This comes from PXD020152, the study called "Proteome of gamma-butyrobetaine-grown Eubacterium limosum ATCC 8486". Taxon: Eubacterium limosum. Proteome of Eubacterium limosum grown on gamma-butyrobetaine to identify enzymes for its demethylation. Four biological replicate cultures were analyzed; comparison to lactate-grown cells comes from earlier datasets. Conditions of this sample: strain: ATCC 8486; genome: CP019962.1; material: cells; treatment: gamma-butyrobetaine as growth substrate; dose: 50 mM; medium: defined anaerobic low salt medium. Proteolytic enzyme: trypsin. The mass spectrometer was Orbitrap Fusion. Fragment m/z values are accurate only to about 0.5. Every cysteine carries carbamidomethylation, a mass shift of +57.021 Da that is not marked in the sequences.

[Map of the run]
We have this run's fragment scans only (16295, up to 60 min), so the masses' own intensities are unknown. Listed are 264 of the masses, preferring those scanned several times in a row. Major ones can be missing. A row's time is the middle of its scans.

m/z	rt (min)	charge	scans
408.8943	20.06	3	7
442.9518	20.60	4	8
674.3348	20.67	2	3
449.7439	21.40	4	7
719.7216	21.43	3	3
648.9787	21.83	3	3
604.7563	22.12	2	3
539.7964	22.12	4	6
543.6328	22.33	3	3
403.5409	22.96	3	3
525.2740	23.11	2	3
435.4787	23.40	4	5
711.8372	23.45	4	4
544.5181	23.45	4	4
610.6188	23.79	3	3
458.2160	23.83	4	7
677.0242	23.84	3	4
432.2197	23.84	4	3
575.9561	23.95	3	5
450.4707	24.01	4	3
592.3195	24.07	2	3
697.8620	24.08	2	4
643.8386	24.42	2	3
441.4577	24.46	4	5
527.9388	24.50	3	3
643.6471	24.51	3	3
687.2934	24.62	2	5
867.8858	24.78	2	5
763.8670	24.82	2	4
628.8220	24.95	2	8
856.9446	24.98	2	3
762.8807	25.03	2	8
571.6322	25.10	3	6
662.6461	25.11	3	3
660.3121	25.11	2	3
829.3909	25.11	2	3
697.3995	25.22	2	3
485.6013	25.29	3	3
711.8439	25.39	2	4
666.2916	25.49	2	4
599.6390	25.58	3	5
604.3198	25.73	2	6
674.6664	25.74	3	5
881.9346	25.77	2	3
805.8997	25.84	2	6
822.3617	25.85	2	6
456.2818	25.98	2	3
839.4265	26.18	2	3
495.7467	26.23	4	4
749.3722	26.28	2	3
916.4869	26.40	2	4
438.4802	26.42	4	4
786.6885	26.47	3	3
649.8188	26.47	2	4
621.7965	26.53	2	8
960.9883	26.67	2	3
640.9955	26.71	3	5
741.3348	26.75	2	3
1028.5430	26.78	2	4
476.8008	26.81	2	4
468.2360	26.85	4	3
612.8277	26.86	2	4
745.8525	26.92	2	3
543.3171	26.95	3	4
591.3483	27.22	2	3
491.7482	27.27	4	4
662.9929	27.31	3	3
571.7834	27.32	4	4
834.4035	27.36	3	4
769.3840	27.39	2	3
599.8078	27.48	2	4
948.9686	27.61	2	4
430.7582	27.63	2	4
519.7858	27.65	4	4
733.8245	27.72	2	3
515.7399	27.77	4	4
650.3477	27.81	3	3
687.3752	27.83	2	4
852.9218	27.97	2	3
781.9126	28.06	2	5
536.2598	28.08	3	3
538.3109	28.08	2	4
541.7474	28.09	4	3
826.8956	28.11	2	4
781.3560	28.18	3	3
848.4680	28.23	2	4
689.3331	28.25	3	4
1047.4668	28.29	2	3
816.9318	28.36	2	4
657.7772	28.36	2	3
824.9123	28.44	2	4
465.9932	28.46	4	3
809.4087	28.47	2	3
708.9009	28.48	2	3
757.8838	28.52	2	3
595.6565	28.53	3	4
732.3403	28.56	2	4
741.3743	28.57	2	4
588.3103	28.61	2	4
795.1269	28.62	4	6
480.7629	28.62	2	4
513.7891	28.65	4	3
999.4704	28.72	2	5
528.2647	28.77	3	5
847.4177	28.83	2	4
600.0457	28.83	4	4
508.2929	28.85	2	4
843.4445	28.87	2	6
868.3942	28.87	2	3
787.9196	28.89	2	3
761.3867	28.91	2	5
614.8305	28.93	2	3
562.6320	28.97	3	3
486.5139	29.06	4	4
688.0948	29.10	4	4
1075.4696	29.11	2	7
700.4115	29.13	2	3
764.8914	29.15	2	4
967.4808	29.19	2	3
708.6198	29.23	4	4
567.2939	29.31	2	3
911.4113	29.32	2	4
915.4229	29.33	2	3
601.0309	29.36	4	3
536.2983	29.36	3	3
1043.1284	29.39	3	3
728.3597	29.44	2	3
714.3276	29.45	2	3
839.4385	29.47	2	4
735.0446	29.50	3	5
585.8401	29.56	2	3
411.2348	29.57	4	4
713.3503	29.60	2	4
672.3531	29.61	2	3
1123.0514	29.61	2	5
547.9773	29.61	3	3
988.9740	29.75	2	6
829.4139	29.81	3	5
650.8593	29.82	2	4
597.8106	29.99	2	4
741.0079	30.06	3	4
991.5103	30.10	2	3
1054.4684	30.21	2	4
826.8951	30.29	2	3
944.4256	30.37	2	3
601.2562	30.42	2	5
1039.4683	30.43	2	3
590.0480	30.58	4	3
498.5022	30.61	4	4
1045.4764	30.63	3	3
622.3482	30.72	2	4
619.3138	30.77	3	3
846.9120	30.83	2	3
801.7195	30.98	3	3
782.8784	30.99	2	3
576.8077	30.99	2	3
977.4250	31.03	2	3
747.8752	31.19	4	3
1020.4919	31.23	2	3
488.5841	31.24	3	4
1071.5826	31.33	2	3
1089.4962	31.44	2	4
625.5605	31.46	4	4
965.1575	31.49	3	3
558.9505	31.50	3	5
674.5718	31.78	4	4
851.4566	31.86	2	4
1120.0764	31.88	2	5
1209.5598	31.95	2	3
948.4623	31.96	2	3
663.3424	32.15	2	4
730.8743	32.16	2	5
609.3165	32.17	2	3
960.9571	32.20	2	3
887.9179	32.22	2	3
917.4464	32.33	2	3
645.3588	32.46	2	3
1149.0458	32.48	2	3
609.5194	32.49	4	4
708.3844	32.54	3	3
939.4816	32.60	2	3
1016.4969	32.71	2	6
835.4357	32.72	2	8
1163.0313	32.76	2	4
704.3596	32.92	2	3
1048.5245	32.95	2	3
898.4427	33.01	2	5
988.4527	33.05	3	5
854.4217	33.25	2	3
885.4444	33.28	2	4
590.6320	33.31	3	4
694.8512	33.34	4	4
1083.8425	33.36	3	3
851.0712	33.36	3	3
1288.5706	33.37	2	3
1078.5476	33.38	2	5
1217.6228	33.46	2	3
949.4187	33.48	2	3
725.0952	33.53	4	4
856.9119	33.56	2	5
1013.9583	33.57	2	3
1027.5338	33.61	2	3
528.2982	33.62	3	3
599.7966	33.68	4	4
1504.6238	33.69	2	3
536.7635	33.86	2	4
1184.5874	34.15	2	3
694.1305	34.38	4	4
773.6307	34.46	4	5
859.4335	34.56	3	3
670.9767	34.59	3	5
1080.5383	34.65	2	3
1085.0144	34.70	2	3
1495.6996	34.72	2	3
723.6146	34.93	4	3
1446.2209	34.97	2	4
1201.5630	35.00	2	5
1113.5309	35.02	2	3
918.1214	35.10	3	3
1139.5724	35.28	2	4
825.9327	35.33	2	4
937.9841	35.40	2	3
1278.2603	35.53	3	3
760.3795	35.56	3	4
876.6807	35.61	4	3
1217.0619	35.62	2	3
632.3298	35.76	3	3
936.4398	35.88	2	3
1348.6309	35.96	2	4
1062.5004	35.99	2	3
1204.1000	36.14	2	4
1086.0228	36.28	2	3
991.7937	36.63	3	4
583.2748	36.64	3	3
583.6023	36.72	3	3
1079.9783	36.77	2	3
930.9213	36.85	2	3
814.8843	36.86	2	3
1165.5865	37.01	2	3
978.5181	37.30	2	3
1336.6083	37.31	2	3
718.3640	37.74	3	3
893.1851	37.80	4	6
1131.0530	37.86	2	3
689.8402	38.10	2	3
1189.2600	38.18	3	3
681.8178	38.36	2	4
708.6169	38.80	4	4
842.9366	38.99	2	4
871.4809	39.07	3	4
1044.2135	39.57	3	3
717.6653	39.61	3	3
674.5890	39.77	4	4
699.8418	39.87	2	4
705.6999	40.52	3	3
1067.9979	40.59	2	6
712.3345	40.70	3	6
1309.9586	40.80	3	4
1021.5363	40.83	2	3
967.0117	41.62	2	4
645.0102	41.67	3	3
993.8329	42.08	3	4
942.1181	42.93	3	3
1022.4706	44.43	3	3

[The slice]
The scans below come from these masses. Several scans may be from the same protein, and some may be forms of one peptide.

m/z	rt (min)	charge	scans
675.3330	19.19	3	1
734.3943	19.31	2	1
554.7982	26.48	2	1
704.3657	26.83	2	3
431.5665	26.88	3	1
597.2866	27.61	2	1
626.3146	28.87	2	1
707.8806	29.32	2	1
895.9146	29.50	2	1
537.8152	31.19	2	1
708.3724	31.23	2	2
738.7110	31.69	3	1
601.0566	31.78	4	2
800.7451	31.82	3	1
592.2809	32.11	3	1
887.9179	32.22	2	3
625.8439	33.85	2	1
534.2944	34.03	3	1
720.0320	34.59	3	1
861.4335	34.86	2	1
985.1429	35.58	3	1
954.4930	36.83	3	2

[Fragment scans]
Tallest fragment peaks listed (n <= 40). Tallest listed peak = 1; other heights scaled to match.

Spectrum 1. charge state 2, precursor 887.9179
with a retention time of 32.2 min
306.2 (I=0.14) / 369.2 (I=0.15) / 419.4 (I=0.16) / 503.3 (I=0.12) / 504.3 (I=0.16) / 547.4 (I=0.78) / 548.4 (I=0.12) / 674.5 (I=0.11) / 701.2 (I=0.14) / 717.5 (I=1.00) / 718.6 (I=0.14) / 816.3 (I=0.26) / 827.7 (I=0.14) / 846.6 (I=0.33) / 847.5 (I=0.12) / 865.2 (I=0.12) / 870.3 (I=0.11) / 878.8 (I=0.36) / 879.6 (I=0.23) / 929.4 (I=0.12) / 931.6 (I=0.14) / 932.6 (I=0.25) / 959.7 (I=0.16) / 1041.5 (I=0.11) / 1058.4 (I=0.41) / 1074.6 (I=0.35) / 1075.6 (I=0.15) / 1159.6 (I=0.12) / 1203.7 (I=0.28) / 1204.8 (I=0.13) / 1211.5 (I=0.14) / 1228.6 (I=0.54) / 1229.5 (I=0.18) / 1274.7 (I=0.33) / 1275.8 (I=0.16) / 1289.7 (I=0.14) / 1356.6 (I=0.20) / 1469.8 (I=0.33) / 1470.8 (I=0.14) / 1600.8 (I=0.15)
Annotated peaks:
306.2: y2
419.4: y3
547.4: y4
548.4: y4 M+1
701.2: b7
717.5: y6
718.6: y6 M+1
816.3: b8
846.6: y7
847.5: y7 M+1
878.8: precursor-H2O++
929.4: b9
959.7: y8
1041.5: b10-NH3
1058.4: b10
1074.6: y9
1075.6: y9 M+1
1203.7: y10
1204.8: y10 M+1
1211.5: b12-NH3
1228.6: b12
1229.5: b12 M+1
1274.7: y11
1275.8: y11 M+1
1356.6: b13
1469.8: b14
1470.8: b14 M+1
1600.8: b15
Top hit: NADEAAEDLEGLQIMR
Confidence in the match: 99%
From: Flavodoxin family protein (B2M23_09710, A0AAC9QUH4)

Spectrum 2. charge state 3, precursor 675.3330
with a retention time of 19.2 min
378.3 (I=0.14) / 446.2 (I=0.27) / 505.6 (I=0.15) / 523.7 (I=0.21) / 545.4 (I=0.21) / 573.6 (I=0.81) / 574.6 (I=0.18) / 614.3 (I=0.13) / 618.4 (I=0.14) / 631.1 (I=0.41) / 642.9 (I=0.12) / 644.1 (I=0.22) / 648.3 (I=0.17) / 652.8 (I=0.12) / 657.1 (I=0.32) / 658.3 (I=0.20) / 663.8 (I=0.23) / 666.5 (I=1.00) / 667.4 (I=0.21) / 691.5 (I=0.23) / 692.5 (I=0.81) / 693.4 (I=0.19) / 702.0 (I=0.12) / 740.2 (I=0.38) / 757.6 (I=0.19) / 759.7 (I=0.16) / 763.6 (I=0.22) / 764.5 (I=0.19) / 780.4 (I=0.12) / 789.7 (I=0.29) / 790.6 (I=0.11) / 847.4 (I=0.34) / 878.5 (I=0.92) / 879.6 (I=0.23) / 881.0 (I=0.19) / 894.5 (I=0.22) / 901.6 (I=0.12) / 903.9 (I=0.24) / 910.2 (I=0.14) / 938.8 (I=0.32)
Annotated peaks: nothing assigned
Top hit: no peptide assigned

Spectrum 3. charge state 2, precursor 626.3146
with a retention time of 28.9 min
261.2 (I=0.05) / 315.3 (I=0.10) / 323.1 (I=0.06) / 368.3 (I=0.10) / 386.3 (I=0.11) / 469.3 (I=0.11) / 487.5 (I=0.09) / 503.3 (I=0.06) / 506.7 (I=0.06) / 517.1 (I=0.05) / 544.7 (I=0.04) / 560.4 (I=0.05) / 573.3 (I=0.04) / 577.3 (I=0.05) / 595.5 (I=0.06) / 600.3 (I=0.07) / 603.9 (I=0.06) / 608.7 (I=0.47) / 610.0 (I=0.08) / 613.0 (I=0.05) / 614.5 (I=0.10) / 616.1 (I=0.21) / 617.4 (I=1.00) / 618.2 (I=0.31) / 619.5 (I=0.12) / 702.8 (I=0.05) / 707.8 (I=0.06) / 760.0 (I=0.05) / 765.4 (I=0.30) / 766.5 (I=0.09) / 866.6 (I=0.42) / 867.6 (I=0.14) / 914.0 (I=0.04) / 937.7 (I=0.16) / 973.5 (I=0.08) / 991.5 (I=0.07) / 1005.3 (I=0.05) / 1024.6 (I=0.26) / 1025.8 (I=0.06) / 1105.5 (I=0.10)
Annotated peaks:
261.2: y2
315.3: b4
368.3: b5-H2O
386.3: b5
469.3: b6-H2O or y8++
503.3: y4
560.4: y10-H2O++
617.4: precursor-H2O++
765.4: y6
766.5: y6 M+1
866.6: y7
867.6: y7 M+1
937.7: y8
973.5: b10-H2O
991.5: b10
1024.6: y9
1025.8: y9 M+1
1105.5: b11
Top hit: GGLSATFDELNK
Confidence in the match: 99%
From: Flavodoxin family protein (B2M23_09710, A0AAC9QUH4)

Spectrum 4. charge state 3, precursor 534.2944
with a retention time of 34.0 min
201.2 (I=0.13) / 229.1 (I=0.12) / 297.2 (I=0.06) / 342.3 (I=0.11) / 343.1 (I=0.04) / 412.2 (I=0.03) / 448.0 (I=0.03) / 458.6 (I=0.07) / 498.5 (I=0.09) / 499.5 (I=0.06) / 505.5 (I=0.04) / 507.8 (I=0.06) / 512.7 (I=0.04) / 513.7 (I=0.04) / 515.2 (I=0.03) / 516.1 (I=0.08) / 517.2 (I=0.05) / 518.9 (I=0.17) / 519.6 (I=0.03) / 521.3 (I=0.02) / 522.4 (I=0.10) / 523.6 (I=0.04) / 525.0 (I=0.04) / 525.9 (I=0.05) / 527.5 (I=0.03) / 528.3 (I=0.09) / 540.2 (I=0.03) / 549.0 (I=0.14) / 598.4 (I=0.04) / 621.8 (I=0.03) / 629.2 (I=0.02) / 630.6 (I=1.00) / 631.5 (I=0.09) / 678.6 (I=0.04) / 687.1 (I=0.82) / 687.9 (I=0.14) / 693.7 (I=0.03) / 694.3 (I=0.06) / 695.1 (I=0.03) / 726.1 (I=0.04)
Annotated peaks:
201.2: a2
229.1: b2
342.3: b3
412.2: y7++
498.5: y9++
528.3: precursor-H2O+++
549.0: y10++
630.6: y11++
687.1: y12++
Top hit: DLIYTTALLHDIGR
Confidence in the match: 99%
From: HD domain-containing protein (PTZ04_05620, A0ABT5UQC9)

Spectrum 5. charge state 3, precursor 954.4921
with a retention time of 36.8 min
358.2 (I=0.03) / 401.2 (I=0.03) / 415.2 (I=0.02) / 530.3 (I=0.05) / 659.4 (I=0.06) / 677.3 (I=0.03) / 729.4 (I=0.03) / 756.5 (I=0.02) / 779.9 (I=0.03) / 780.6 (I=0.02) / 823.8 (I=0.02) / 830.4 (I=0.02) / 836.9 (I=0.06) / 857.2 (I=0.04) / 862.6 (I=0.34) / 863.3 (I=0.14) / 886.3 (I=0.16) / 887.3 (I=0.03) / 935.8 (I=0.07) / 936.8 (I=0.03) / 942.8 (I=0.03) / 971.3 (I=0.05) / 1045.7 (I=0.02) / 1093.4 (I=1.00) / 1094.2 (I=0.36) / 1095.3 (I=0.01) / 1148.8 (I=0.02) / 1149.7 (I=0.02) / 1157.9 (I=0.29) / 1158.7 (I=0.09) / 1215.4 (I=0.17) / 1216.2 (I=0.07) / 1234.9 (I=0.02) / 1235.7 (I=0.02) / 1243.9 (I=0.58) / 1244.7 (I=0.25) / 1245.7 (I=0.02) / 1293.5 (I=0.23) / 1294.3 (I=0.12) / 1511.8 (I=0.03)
Annotated peaks:
358.2: b3-H2O
659.4: b6-H2O
677.3: b6
779.9: y14++
836.9: y15++
862.6: y24+++
886.3: y16++
935.8: y17++
971.3: y18++
1093.4: y20++
1157.9: y21++
1215.4: y22++
1243.9: y23++
1293.5: y24++
Top hit: EFVGDEPFAVVLGDDIVYNPEKPALK
Confidence in the match: 90%
From: UTP--glucose-1-phosphate uridylyltransferase (B2M23_05960, A0AAC9W2P6)

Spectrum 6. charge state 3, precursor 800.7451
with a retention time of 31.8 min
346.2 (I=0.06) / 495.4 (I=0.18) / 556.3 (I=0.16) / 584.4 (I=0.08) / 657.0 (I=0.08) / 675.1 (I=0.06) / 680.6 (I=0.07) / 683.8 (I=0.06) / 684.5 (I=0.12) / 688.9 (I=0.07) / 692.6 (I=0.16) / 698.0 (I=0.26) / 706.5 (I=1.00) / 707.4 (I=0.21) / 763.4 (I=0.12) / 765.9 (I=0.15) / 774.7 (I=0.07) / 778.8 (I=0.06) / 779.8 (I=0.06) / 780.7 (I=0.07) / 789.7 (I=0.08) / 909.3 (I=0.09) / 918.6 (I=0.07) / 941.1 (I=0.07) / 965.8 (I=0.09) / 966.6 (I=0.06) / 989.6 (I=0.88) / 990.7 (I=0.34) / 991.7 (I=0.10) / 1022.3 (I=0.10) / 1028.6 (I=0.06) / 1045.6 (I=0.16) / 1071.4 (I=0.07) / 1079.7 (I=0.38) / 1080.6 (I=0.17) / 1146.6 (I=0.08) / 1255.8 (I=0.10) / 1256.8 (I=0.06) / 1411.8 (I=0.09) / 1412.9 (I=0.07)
Annotated peaks:
495.4: y8++
556.3: a5
584.4: b5
657.0: b11++
706.5: b12++
763.4: y6
909.3: y15++
918.6: b8-H2O
965.8: y16++
989.6: y8
990.7: y8 M+1
1022.3: y17++
1079.7: y18++
1411.8: b12
1412.9: b12 M+1
Top hit: NKDIITNHFDNVPELEFNLK
Confidence in the match: 90%
From: UTP--glucose-1-phosphate uridylyltransferase (B2M23_05960, A0AAC9W2P6)

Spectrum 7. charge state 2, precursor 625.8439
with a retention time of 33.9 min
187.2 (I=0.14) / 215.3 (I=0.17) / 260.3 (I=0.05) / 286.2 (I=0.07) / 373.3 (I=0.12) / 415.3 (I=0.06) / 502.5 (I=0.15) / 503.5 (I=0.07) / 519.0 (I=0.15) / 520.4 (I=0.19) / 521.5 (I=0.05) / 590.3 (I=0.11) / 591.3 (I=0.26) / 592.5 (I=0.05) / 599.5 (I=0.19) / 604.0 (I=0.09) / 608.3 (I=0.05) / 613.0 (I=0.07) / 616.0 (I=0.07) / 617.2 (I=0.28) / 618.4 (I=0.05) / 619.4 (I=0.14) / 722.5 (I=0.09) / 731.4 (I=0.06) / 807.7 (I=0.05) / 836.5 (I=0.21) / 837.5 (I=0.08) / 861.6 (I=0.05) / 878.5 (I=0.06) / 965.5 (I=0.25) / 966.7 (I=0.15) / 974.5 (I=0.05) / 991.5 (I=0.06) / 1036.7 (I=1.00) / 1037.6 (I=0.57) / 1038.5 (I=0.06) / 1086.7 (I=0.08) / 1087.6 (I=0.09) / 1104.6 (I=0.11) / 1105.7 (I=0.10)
Annotated peaks:
187.2: a2
215.3: b2
260.3: y2
286.2: b3
373.3: y3
415.3: b4
502.5: y4-H2O
519.0: y9++
520.4: y4
521.5: y4 M+1
591.3: y5
592.5: y5 M+1
617.2: precursor-H2O++
722.5: y6
731.4: b7
836.5: y7
837.5: y7 M+1
861.6: b8-NH3
878.5: b8
965.5: y8
966.7: y8 M+1
974.5: b9-NH3
991.5: b9
1036.7: y9
1037.6: y9 M+1
1086.7: b10-H2O
1087.6: b10-NH3
1104.6: b10
1105.7: b10 M+1
Top hit: TLAENMAFLIK
Confidence in the match: 99%
From: Flavodoxin family protein (B2M23_09710, A0AAC9QUH4)

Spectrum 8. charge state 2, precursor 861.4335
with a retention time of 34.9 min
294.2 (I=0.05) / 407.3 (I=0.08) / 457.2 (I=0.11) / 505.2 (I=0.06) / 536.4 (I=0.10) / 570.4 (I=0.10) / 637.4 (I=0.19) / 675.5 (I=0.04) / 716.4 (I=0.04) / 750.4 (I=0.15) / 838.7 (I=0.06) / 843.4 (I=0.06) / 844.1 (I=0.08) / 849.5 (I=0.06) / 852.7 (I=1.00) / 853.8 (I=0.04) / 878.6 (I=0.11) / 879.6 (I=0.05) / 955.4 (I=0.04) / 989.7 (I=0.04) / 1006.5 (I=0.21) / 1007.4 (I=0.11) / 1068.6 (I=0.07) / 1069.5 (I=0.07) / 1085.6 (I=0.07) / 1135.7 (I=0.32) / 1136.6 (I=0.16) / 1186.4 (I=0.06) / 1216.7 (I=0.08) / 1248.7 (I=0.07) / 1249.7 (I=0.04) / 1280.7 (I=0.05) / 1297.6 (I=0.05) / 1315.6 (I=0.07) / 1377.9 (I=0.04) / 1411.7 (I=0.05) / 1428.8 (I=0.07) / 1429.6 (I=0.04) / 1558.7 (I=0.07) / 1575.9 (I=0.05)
Annotated peaks:
294.2: y2
407.3: y3
457.2: b4-NH3
536.4: y4
570.4: b5-NH3
637.4: y5
716.4: b6
750.4: y6
844.1: b7
852.7: precursor-H2O++
878.6: y7
879.6: y7 M+1
955.4: b8-NH3
989.7: y8-NH3
1006.5: y8
1007.4: y8 M+1
1068.6: b9-NH3
1085.6: b9
1135.7: y9
1136.6: y9 M+1
1186.4: b10
1248.7: y10
1249.7: y10 M+1
1297.6: b11-H2O
1315.6: b11
1377.9: y11
1411.7: b12-NH3
1428.8: b12
1429.6: b12 M+1
1558.7: b13-NH3
Top hit: QSEEIEQQITEIFK
Confidence in the match: 99%
From: V-type ATP synthase subunit D (atpD, A0AAC9QX97)

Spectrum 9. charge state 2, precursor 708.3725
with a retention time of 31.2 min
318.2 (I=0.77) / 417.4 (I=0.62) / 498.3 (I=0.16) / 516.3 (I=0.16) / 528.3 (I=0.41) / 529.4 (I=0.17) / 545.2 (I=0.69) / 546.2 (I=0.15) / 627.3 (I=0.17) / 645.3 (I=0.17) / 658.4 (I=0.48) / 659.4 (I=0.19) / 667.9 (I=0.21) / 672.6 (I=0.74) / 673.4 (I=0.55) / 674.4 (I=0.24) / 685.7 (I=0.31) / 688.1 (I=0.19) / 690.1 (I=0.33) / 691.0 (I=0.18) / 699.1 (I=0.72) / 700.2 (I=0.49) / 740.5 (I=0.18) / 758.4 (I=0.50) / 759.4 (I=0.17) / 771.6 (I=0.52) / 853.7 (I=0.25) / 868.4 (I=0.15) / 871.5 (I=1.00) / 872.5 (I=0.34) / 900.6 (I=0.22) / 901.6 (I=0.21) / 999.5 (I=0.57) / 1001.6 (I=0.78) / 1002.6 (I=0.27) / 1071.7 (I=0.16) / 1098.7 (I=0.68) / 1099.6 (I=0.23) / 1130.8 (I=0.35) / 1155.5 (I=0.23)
Annotated peaks:
318.2: y3
417.4: y4
498.3: b5-H2O
516.3: b5
627.3: b6-H2O
645.3: b6
658.4: y6
659.4: y6 M+1
699.1: precursor-H2O++
758.4: b7
759.4: b7 M+1
771.6: y7
871.5: b8
872.5: b8 M+1
900.6: y8
999.5: b9
1001.6: y9
1002.6: y9 M+1
1098.7: b10
1099.6: b10 M+1
1130.8: y10
1155.5: b11
Top hit: N(deam)GIETELIQVGNK
Confidence in the match: 98%
From: Flavodoxin family protein (B2M23_09710, A0AAC9QUH4)

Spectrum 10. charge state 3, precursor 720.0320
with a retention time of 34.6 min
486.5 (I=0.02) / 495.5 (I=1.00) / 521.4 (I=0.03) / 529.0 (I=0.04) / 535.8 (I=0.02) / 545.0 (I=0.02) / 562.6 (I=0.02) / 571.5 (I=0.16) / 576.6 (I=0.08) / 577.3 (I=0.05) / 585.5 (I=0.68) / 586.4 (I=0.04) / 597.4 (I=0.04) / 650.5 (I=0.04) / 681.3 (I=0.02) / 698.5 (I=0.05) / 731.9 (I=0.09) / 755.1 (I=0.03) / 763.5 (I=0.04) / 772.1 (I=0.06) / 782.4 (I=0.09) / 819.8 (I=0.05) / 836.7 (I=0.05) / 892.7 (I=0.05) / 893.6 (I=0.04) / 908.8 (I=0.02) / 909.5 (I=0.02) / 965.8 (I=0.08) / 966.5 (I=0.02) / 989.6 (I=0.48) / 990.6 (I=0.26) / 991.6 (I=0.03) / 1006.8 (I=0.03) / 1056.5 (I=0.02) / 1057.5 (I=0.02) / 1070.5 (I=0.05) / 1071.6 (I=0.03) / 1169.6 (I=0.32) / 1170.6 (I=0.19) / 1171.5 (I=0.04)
Against scan 6, the neutral mass is about 242.14 Da lighter. Recurring here: scan 6's y6, y8, y8++ and y16++. Moved by the same mass, divided by the ion's charge: scan 6's b12 to 1169.6 (b10 here), b12++ to 585.5 (b10++ here).
Annotated peaks:
495.5: y8++
521.4: y4
576.6: b10-H2O++
585.5: b10++
698.5: b12++
755.1: b13++
763.5: y6
965.8: y16++
989.6: y8
990.6: y8 M+1
1070.5: b9
1169.6: b10
1170.6: b10 M+1
Top hit: DIITNHFDNVPELEFNLK
Confidence in the match: 99%
From: UTP--glucose-1-phosphate uridylyltransferase (B2M23_05960, A0AAC9W2P6)

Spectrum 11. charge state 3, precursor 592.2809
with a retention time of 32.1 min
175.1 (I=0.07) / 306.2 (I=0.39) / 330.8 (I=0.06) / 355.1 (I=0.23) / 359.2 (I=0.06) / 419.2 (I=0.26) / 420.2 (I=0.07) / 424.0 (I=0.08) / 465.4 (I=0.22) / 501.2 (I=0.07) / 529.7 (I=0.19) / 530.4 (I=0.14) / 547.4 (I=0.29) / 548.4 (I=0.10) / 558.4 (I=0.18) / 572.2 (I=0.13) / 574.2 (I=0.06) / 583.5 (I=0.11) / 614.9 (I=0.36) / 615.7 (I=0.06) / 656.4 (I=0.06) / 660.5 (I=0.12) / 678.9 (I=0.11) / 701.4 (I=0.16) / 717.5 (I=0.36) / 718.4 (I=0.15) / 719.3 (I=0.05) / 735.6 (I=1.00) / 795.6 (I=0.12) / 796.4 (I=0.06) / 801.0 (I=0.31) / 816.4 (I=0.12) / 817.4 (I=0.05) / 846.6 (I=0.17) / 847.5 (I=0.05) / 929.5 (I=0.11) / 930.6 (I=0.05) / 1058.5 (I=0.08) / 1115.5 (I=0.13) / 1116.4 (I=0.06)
The same neutral mass as scan 1, at another charge and at about the same time. Recurring here: that scan's b8, b9, b10, y2, y3, y4, y6 and y7.
Annotated peaks:
175.1: y1
306.2: y2
330.8: y5++
359.2: y6++
419.2: y3
420.2: y3 M+1
424.0: y7++
465.4: b9++
501.2: b5
529.7: b10++
547.4: y4
548.4: y4 M+1
558.4: b11++
572.2: b6
614.9: b12++
660.5: y5
678.9: b13++
701.4: b7
717.5: y6
718.4: y6 M+1
735.6: b14++
795.6: y14++
801.0: b15++
816.4: b8
817.4: b8 M+1
846.6: y7
847.5: y7 M+1
929.5: b9
930.6: b9 M+1
1058.5: b10
1115.5: b11
1116.4: b11 M+1
Top hit: NADEAAEDLEGLQIMR
Confidence in the match: 99%
From: Flavodoxin family protein (B2M23_09710, A0AAC9QUH4)

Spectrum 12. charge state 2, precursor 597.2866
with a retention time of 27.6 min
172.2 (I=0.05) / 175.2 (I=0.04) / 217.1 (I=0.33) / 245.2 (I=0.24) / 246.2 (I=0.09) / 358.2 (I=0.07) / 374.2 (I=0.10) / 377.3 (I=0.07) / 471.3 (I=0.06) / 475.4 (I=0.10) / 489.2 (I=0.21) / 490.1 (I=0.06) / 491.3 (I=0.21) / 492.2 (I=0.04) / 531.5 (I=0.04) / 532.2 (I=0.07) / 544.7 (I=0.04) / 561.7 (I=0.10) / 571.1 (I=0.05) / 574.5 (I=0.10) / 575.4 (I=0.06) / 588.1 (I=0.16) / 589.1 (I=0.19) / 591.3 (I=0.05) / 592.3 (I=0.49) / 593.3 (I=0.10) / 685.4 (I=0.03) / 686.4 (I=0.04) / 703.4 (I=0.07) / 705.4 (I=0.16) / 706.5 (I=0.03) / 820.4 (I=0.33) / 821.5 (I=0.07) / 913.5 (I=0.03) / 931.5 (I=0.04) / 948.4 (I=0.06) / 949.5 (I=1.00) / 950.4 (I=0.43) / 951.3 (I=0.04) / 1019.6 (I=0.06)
Annotated peaks:
175.2: y1
217.1: a2
245.2: b2
246.2: y2
374.2: b3
377.3: y3
471.3: b4-H2O
475.4: y8++
489.2: b4
490.1: b4 M+1
491.3: y4
492.2: y4 M+1
588.1: precursor-H2O++
592.3: y5
593.3: y5 M+1
685.4: b6-H2O
686.4: b6-NH3
703.4: b6
705.4: y6
706.5: y6 M+1
820.4: y7
821.5: y7 M+1
948.4: b8
949.5: y8
950.4: y8 M+1
1019.6: b9
Top hit: MIEDITNMAR
Confidence in the match: 99%
From: UTP--glucose-1-phosphate uridylyltransferase (B2M23_05960, A0AAC9W2P6)

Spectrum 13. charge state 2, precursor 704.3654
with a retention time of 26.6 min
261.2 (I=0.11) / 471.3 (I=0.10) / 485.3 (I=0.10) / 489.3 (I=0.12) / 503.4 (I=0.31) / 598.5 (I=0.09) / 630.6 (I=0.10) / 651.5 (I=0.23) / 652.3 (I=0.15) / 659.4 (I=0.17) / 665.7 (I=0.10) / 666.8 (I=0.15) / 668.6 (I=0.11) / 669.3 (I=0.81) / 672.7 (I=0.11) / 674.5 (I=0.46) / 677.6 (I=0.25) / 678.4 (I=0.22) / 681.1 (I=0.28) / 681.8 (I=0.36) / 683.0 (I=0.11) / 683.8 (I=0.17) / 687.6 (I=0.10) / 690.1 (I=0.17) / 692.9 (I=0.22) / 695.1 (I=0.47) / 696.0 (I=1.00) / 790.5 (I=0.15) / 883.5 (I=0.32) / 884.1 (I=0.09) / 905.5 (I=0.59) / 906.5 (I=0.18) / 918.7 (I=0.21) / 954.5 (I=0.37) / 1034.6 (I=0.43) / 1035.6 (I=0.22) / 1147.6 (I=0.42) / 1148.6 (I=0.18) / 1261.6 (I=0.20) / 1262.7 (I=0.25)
Relative to scan 3, the neutral mass is about 156.10 Da heavier. The peaks in common include scan 3's y2 and y4. Moved by the same mass: scan 3's b4 to 471.3 (b5 here), b10 to 1147.6 (b11 here), b11 to 1261.6 (b12 here).
Annotated peaks:
261.2: y2
471.3: b5
485.3: y4-H2O
503.4: y4
695.1: precursor-H2O++
790.5: b8
905.5: b9
906.5: b9 M+1
1034.6: b10
1035.6: b10 M+1
1147.6: b11
1148.6: b11 M+1
1261.6: b12
Top hit: RGGLSATFDELNK
Confidence in the match: 99%
From: Flavodoxin family protein (B2M23_09710, A0AAC9QUH4)

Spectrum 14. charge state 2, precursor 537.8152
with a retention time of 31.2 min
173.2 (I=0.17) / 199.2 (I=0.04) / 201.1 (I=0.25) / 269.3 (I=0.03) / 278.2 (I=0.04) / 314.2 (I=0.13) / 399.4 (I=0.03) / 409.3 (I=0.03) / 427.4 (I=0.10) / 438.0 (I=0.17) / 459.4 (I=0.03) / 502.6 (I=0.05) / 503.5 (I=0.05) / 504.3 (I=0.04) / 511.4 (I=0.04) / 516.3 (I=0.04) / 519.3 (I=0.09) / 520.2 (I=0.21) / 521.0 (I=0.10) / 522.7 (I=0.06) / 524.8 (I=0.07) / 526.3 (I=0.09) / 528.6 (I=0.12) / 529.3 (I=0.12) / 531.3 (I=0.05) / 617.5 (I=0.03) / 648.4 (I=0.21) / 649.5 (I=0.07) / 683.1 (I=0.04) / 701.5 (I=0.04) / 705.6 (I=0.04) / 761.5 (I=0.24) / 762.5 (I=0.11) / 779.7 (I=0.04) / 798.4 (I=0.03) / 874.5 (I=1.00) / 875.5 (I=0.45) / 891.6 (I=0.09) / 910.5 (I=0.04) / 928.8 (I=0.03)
Annotated peaks:
173.2: a2
201.1: b2
278.2: y2
314.2: b3
399.4: a4
409.3: b4-H2O
427.4: b4
438.0: y7++
520.2: y4
521.0: y4 M+1
528.6: precursor-H2O++
648.4: y5
649.5: y5 M+1
761.5: y6
762.5: y6 M+1
874.5: y7
875.5: y7 M+1
910.5: b8-H2O
Top hit: TVLIQEIMK
Confidence in the match: 99%
From: V-type ATP synthase subunit D (atpD, A0AAC9QX97)

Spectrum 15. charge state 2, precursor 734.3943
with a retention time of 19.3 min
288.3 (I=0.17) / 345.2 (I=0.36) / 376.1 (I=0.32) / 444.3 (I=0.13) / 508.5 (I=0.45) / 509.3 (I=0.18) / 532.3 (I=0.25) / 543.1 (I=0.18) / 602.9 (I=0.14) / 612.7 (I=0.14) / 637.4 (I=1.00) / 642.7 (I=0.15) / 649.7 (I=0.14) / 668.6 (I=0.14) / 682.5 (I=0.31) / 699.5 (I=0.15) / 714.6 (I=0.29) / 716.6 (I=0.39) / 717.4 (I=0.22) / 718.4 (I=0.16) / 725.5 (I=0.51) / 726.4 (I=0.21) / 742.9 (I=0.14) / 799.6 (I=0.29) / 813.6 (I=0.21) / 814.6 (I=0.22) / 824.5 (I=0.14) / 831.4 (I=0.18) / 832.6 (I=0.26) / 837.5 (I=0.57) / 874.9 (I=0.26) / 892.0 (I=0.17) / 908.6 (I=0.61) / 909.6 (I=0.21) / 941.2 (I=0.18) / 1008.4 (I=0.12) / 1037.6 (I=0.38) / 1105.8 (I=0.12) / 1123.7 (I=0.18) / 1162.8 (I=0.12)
Annotated peaks:
288.3: y2
345.2: y3
508.5: y4
509.3: y4 M+1
532.3: a5
637.4: y5
725.5: precursor-H2O++
813.6: b8-H2O
831.4: b8
837.5: y7
908.6: y8
909.6: y8 M+1
1037.6: y9
1123.7: b10
Top hit: LGFLEATVEYGLR
Confidence in the match: 99%
From: UTP--glucose-1-phosphate uridylyltransferase (B2M23_05960, A0AAC9W2P6)

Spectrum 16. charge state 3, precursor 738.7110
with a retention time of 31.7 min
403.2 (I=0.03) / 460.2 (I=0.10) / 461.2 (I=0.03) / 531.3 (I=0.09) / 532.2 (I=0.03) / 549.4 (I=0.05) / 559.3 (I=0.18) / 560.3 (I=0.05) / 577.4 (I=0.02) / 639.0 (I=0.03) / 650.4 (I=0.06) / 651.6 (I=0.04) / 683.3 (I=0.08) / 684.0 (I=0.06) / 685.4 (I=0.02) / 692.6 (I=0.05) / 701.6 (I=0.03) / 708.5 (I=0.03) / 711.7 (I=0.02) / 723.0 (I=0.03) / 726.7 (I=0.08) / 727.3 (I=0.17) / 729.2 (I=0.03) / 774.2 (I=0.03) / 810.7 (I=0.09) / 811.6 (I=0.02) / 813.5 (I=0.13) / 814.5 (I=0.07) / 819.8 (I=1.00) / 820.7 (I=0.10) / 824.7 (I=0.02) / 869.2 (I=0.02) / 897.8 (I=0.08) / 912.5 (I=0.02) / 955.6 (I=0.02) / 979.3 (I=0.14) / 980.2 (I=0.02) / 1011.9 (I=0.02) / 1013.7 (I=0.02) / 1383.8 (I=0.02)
Annotated peaks:
403.2: b3-H2O
460.2: b4-H2O
531.3: y4-H2O
532.2: y4-H2O M+1
549.4: y4
559.3: b5-H2O
577.4: b5
650.4: y5
692.6: b12-H2O++
701.6: b12++
810.7: y13-H2O++
813.5: y6
814.5: y6 M+1
819.8: y13++
869.2: y14++
897.8: y15++
912.5: y7
979.3: y16++
1013.7: y8
1383.8: b12-H2O
Top hit: EQYGVPLREETVYTNFIR
Confidence in the match: 99%
From: Flavodoxin family protein (B2M23_09710, A0AAC9QUH4)

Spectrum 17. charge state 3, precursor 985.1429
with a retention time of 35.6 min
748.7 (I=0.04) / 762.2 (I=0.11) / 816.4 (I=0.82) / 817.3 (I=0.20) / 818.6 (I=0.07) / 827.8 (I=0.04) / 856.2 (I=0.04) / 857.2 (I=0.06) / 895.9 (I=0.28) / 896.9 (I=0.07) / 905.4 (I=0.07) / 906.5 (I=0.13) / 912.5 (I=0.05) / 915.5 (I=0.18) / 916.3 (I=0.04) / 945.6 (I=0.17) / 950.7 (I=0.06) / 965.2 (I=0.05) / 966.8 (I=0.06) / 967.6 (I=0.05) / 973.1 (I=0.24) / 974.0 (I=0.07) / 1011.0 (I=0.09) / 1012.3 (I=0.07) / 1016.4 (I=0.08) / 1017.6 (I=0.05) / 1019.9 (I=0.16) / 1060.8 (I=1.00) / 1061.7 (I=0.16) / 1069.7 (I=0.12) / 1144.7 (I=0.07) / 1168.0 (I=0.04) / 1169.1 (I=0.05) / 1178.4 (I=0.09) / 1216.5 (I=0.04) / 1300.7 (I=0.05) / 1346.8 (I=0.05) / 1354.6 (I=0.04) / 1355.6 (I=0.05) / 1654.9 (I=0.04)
Annotated peaks:
816.4: y7
817.3: y7 M+1
818.6: b14-H2O++
905.4: b16++
915.5: y8
916.3: y8 M+1
1011.0: b18-H2O++
1016.4: y9
1017.6: y9 M+1
1019.9: b18++
1060.8: b19-H2O++
1069.7: b19++
1144.7: y10
1168.0: y21-H2O++
1300.7: y12
1346.8: b24++
1354.6: b11
Top hit: QMIEVFDEYQASVIGVQTVPDDQVDK
Confidence in the match: 90%
From: UTP--glucose-1-phosphate uridylyltransferase (B2M23_05960, A0AAC9W2P6)

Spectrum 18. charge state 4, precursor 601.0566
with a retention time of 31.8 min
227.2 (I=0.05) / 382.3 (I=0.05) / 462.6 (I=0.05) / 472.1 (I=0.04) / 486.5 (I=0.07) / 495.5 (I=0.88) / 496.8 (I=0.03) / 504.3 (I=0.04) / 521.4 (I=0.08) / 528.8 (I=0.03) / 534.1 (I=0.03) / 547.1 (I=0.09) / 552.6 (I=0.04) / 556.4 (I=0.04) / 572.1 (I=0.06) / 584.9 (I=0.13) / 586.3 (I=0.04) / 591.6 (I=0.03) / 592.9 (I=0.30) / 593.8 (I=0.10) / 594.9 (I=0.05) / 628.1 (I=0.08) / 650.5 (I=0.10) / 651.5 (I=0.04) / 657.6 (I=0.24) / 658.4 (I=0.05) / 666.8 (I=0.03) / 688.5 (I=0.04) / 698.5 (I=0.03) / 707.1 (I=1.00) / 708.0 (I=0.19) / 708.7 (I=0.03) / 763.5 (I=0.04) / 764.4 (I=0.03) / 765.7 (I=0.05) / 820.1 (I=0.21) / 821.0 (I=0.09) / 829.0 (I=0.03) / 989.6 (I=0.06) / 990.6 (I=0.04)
Compared with scan 6, the neutral mass is about 0.98 Da heavier. The peaks in common include scan 6's y6, y8 and y8++.
Annotated peaks:
227.2: b2-NH3
382.3: y6++
495.5: y8++
521.4: y4
547.1: b14+++
584.9: b15+++
592.9: y10-H2O++
628.1: b16+++
650.5: y5
651.5: y5 M+1
657.6: b11++
707.1: b12++
763.5: y6
820.1: b14++
989.6: y8
990.6: y8 M+1
Top hit: N(deam)KDIITNHFDNVPELEFNLK
Confidence in the match: 80%
From: UTP--glucose-1-phosphate uridylyltransferase (B2M23_05960, A0AAC9W2P6), if the peptide is right

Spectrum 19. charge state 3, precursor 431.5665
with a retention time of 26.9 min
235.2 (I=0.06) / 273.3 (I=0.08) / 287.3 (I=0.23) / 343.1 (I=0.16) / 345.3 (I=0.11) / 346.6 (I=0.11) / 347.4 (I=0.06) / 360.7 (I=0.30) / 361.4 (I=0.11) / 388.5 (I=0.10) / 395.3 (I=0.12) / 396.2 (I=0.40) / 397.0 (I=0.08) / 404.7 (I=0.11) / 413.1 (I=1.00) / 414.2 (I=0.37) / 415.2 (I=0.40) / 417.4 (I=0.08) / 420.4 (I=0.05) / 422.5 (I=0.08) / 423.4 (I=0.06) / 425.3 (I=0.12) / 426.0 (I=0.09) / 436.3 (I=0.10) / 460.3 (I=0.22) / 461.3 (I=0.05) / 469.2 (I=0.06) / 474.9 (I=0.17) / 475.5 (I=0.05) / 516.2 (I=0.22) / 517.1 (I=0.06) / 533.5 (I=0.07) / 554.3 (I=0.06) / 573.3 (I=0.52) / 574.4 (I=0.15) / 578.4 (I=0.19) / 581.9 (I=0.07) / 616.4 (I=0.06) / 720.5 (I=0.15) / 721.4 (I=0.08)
Annotated peaks:
287.3: y5++ or b5++
345.3: y3
360.7: y6++ or b6++
417.4: b7++
420.4: y7-H2O++
436.3: b4
460.3: y4
461.3: y4 M+1
474.9: b8++
573.3: y5 or b5
578.4: y10++
720.5: y6 or b6
Top hit: HNLAHFLDVAR
Confidence in the match: 99%
From: HD domain-containing protein (PTZ04_05620, A0ABT5UQC9)

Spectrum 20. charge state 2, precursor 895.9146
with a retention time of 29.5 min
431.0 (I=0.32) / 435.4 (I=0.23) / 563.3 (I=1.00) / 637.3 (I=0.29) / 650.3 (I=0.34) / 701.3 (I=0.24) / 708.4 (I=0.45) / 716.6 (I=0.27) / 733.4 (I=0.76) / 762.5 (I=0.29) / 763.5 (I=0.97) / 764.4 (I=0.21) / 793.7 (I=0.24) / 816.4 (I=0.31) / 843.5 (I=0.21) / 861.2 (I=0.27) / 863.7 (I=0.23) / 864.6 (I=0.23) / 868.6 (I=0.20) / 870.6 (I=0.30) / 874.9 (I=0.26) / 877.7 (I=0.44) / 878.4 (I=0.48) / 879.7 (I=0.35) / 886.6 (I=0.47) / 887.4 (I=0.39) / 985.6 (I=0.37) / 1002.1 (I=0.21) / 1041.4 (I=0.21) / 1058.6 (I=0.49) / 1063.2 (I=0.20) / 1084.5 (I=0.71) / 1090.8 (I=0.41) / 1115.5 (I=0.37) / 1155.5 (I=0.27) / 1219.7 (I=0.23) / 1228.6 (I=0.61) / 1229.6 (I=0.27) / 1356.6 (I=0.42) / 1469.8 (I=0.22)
Against scan 1, this peptide measures about 15.99 Da heavier. The peaks in common include that scan's b7, b8, b10, b12, b13 and b14. Moved by the same mass: that scan's y3 to 435.4, y4 to 563.3, y6 to 733.4, y9 to 1090.8, y10 to 1219.7.
Annotated peaks:
435.4: y3
563.3: y4
701.3: b7
733.4: y6
816.4: b8
886.6: precursor-H2O++
1041.4: b10-NH3
1058.6: b10
1090.8: y9
1115.5: b11
1219.7: y10
1228.6: b12
1229.6: b12 M+1
1356.6: b13
1469.8: b14
Top hit: NADEAAEDLEGLQIM(ox)R
Confidence in the match: 99%
From: Flavodoxin family protein (B2M23_09710, A0AAC9QUH4)

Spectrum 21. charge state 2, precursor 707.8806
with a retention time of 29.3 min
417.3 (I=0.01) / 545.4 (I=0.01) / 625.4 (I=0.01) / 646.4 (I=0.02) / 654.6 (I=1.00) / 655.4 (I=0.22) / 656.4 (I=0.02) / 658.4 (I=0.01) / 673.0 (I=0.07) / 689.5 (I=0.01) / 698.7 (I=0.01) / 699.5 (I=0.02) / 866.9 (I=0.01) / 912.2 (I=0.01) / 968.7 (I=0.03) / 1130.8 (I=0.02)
Annotated peaks:
417.3: y4
545.4: y5
Top hit: NGIETELIQVGNK
Confidence in the match: 90%
From: Flavodoxin family protein (B2M23_09710, A0AAC9QUH4)

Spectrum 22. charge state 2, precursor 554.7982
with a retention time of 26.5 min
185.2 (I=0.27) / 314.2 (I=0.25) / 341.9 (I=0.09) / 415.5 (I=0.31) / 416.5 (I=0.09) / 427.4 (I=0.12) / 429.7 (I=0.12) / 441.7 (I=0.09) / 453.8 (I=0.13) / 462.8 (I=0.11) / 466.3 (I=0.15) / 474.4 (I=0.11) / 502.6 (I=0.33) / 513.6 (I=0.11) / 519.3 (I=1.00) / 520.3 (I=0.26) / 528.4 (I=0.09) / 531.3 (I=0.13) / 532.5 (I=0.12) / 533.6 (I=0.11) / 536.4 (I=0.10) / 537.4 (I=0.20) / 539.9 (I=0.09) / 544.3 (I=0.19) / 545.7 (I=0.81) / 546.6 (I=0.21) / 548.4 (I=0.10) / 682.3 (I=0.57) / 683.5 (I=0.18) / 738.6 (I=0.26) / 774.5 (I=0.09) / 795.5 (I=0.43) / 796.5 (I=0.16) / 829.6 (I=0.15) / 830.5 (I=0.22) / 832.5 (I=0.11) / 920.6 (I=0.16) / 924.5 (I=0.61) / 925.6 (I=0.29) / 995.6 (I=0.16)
Annotated peaks:
185.2: b2
314.2: b3
341.9: y6++
427.4: b4
462.8: y8++
466.3: y4
545.7: precursor-H2O++
682.3: y6
683.5: y6 M+1
795.5: y7
796.5: y7 M+1
924.5: y8
925.6: y8 M+1
995.6: y9
Top hit: LAEIESTAFK
Confidence in the match: 99%
From: V-type ATP synthase subunit D (atpD, A0AAC9QX97)

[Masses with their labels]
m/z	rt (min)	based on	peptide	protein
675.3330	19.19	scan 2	unassigned	-
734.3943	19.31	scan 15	LGFLEATVEYGLR	UTP--glucose-1-phosphate uridylyltransferase (A0AAC9W2P6)
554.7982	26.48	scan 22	LAEIESTAFK	atpD
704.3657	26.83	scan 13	RGGLSATFDELNK	Flavodoxin family protein (A0AAC9QUH4)
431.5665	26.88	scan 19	HNLAHFLDVAR	HD domain-containing protein (A0ABT5UQC9)
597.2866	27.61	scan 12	MIEDITNMAR	UTP--glucose-1-phosphate uridylyltransferase (A0AAC9W2P6)
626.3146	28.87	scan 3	GGLSATFDELNK	Flavodoxin family protein (A0AAC9QUH4)
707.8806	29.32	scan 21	NGIETELIQVGNK	Flavodoxin family protein (A0AAC9QUH4)
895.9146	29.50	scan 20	NADEAAEDLEGLQIM(ox)R	Flavodoxin family protein (A0AAC9QUH4)
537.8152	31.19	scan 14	TVLIQEIMK	atpD
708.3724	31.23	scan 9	N(deam)GIETELIQVGNK	Flavodoxin family protein (A0AAC9QUH4)
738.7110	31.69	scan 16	EQYGVPLREETVYTNFIR	Flavodoxin family protein (A0AAC9QUH4)
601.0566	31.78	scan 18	N(deam)KDIITNHFDNVPELEFNLK (uncertain)	UTP--glucose-1-phosphate uridylyltransferase (A0AAC9W2P6), if the peptide is right
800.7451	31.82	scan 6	NKDIITNHFDNVPELEFNLK	UTP--glucose-1-phosphate uridylyltransferase (A0AAC9W2P6)
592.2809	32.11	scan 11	NADEAAEDLEGLQIMR	Flavodoxin family protein (A0AAC9QUH4)
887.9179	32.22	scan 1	NADEAAEDLEGLQIMR	Flavodoxin family protein (A0AAC9QUH4)
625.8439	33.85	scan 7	TLAENMAFLIK	Flavodoxin family protein (A0AAC9QUH4)
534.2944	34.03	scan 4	DLIYTTALLHDIGR	HD domain-containing protein (A0ABT5UQC9)
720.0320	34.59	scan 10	DIITNHFDNVPELEFNLK	UTP--glucose-1-phosphate uridylyltransferase (A0AAC9W2P6)
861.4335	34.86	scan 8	QSEEIEQQITEIFK	atpD
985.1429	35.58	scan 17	QMIEVFDEYQASVIGVQTVPDDQVDK	UTP--glucose-1-phosphate uridylyltransferase (A0AAC9W2P6)
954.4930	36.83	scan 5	EFVGDEPFAVVLGDDIVYNPEKPALK	UTP--glucose-1-phosphate uridylyltransferase (A0AAC9W2P6)

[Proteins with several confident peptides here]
- Scans 1, 3, 7, 9, 11, 13, 16, 20 and 21: 6 peptides of Flavodoxin family protein (B2M23_09710, A0AAC9QUH4). These scans cover residues 30-42, 121-133, 155-181 and 188-205 of its 205 residues.
- Scans 4 and 19: 2 peptides of HD domain-containing protein (PTZ04_05620, A0ABT5UQC9). These scans cover residues 36-46 and 62-75 of its 161 residues.
- Scans 5, 6, 10, 12, 15 and 17: 6 peptides of UTP--glucose-1-phosphate uridylyltransferase (B2M23_05960, A0AAC9W2P6). These scans cover residues 59-78, 88-97, 118-169 and 259-271 of its 290 residues. Scan 18 may belong here too.
- Scans 8, 14 and 22: 3 peptides of V-type ATP synthase subunit D (atpD, A0AAC9QX97). These scans cover residues 34-42, 46-59 and 145-154 of its 208 residues.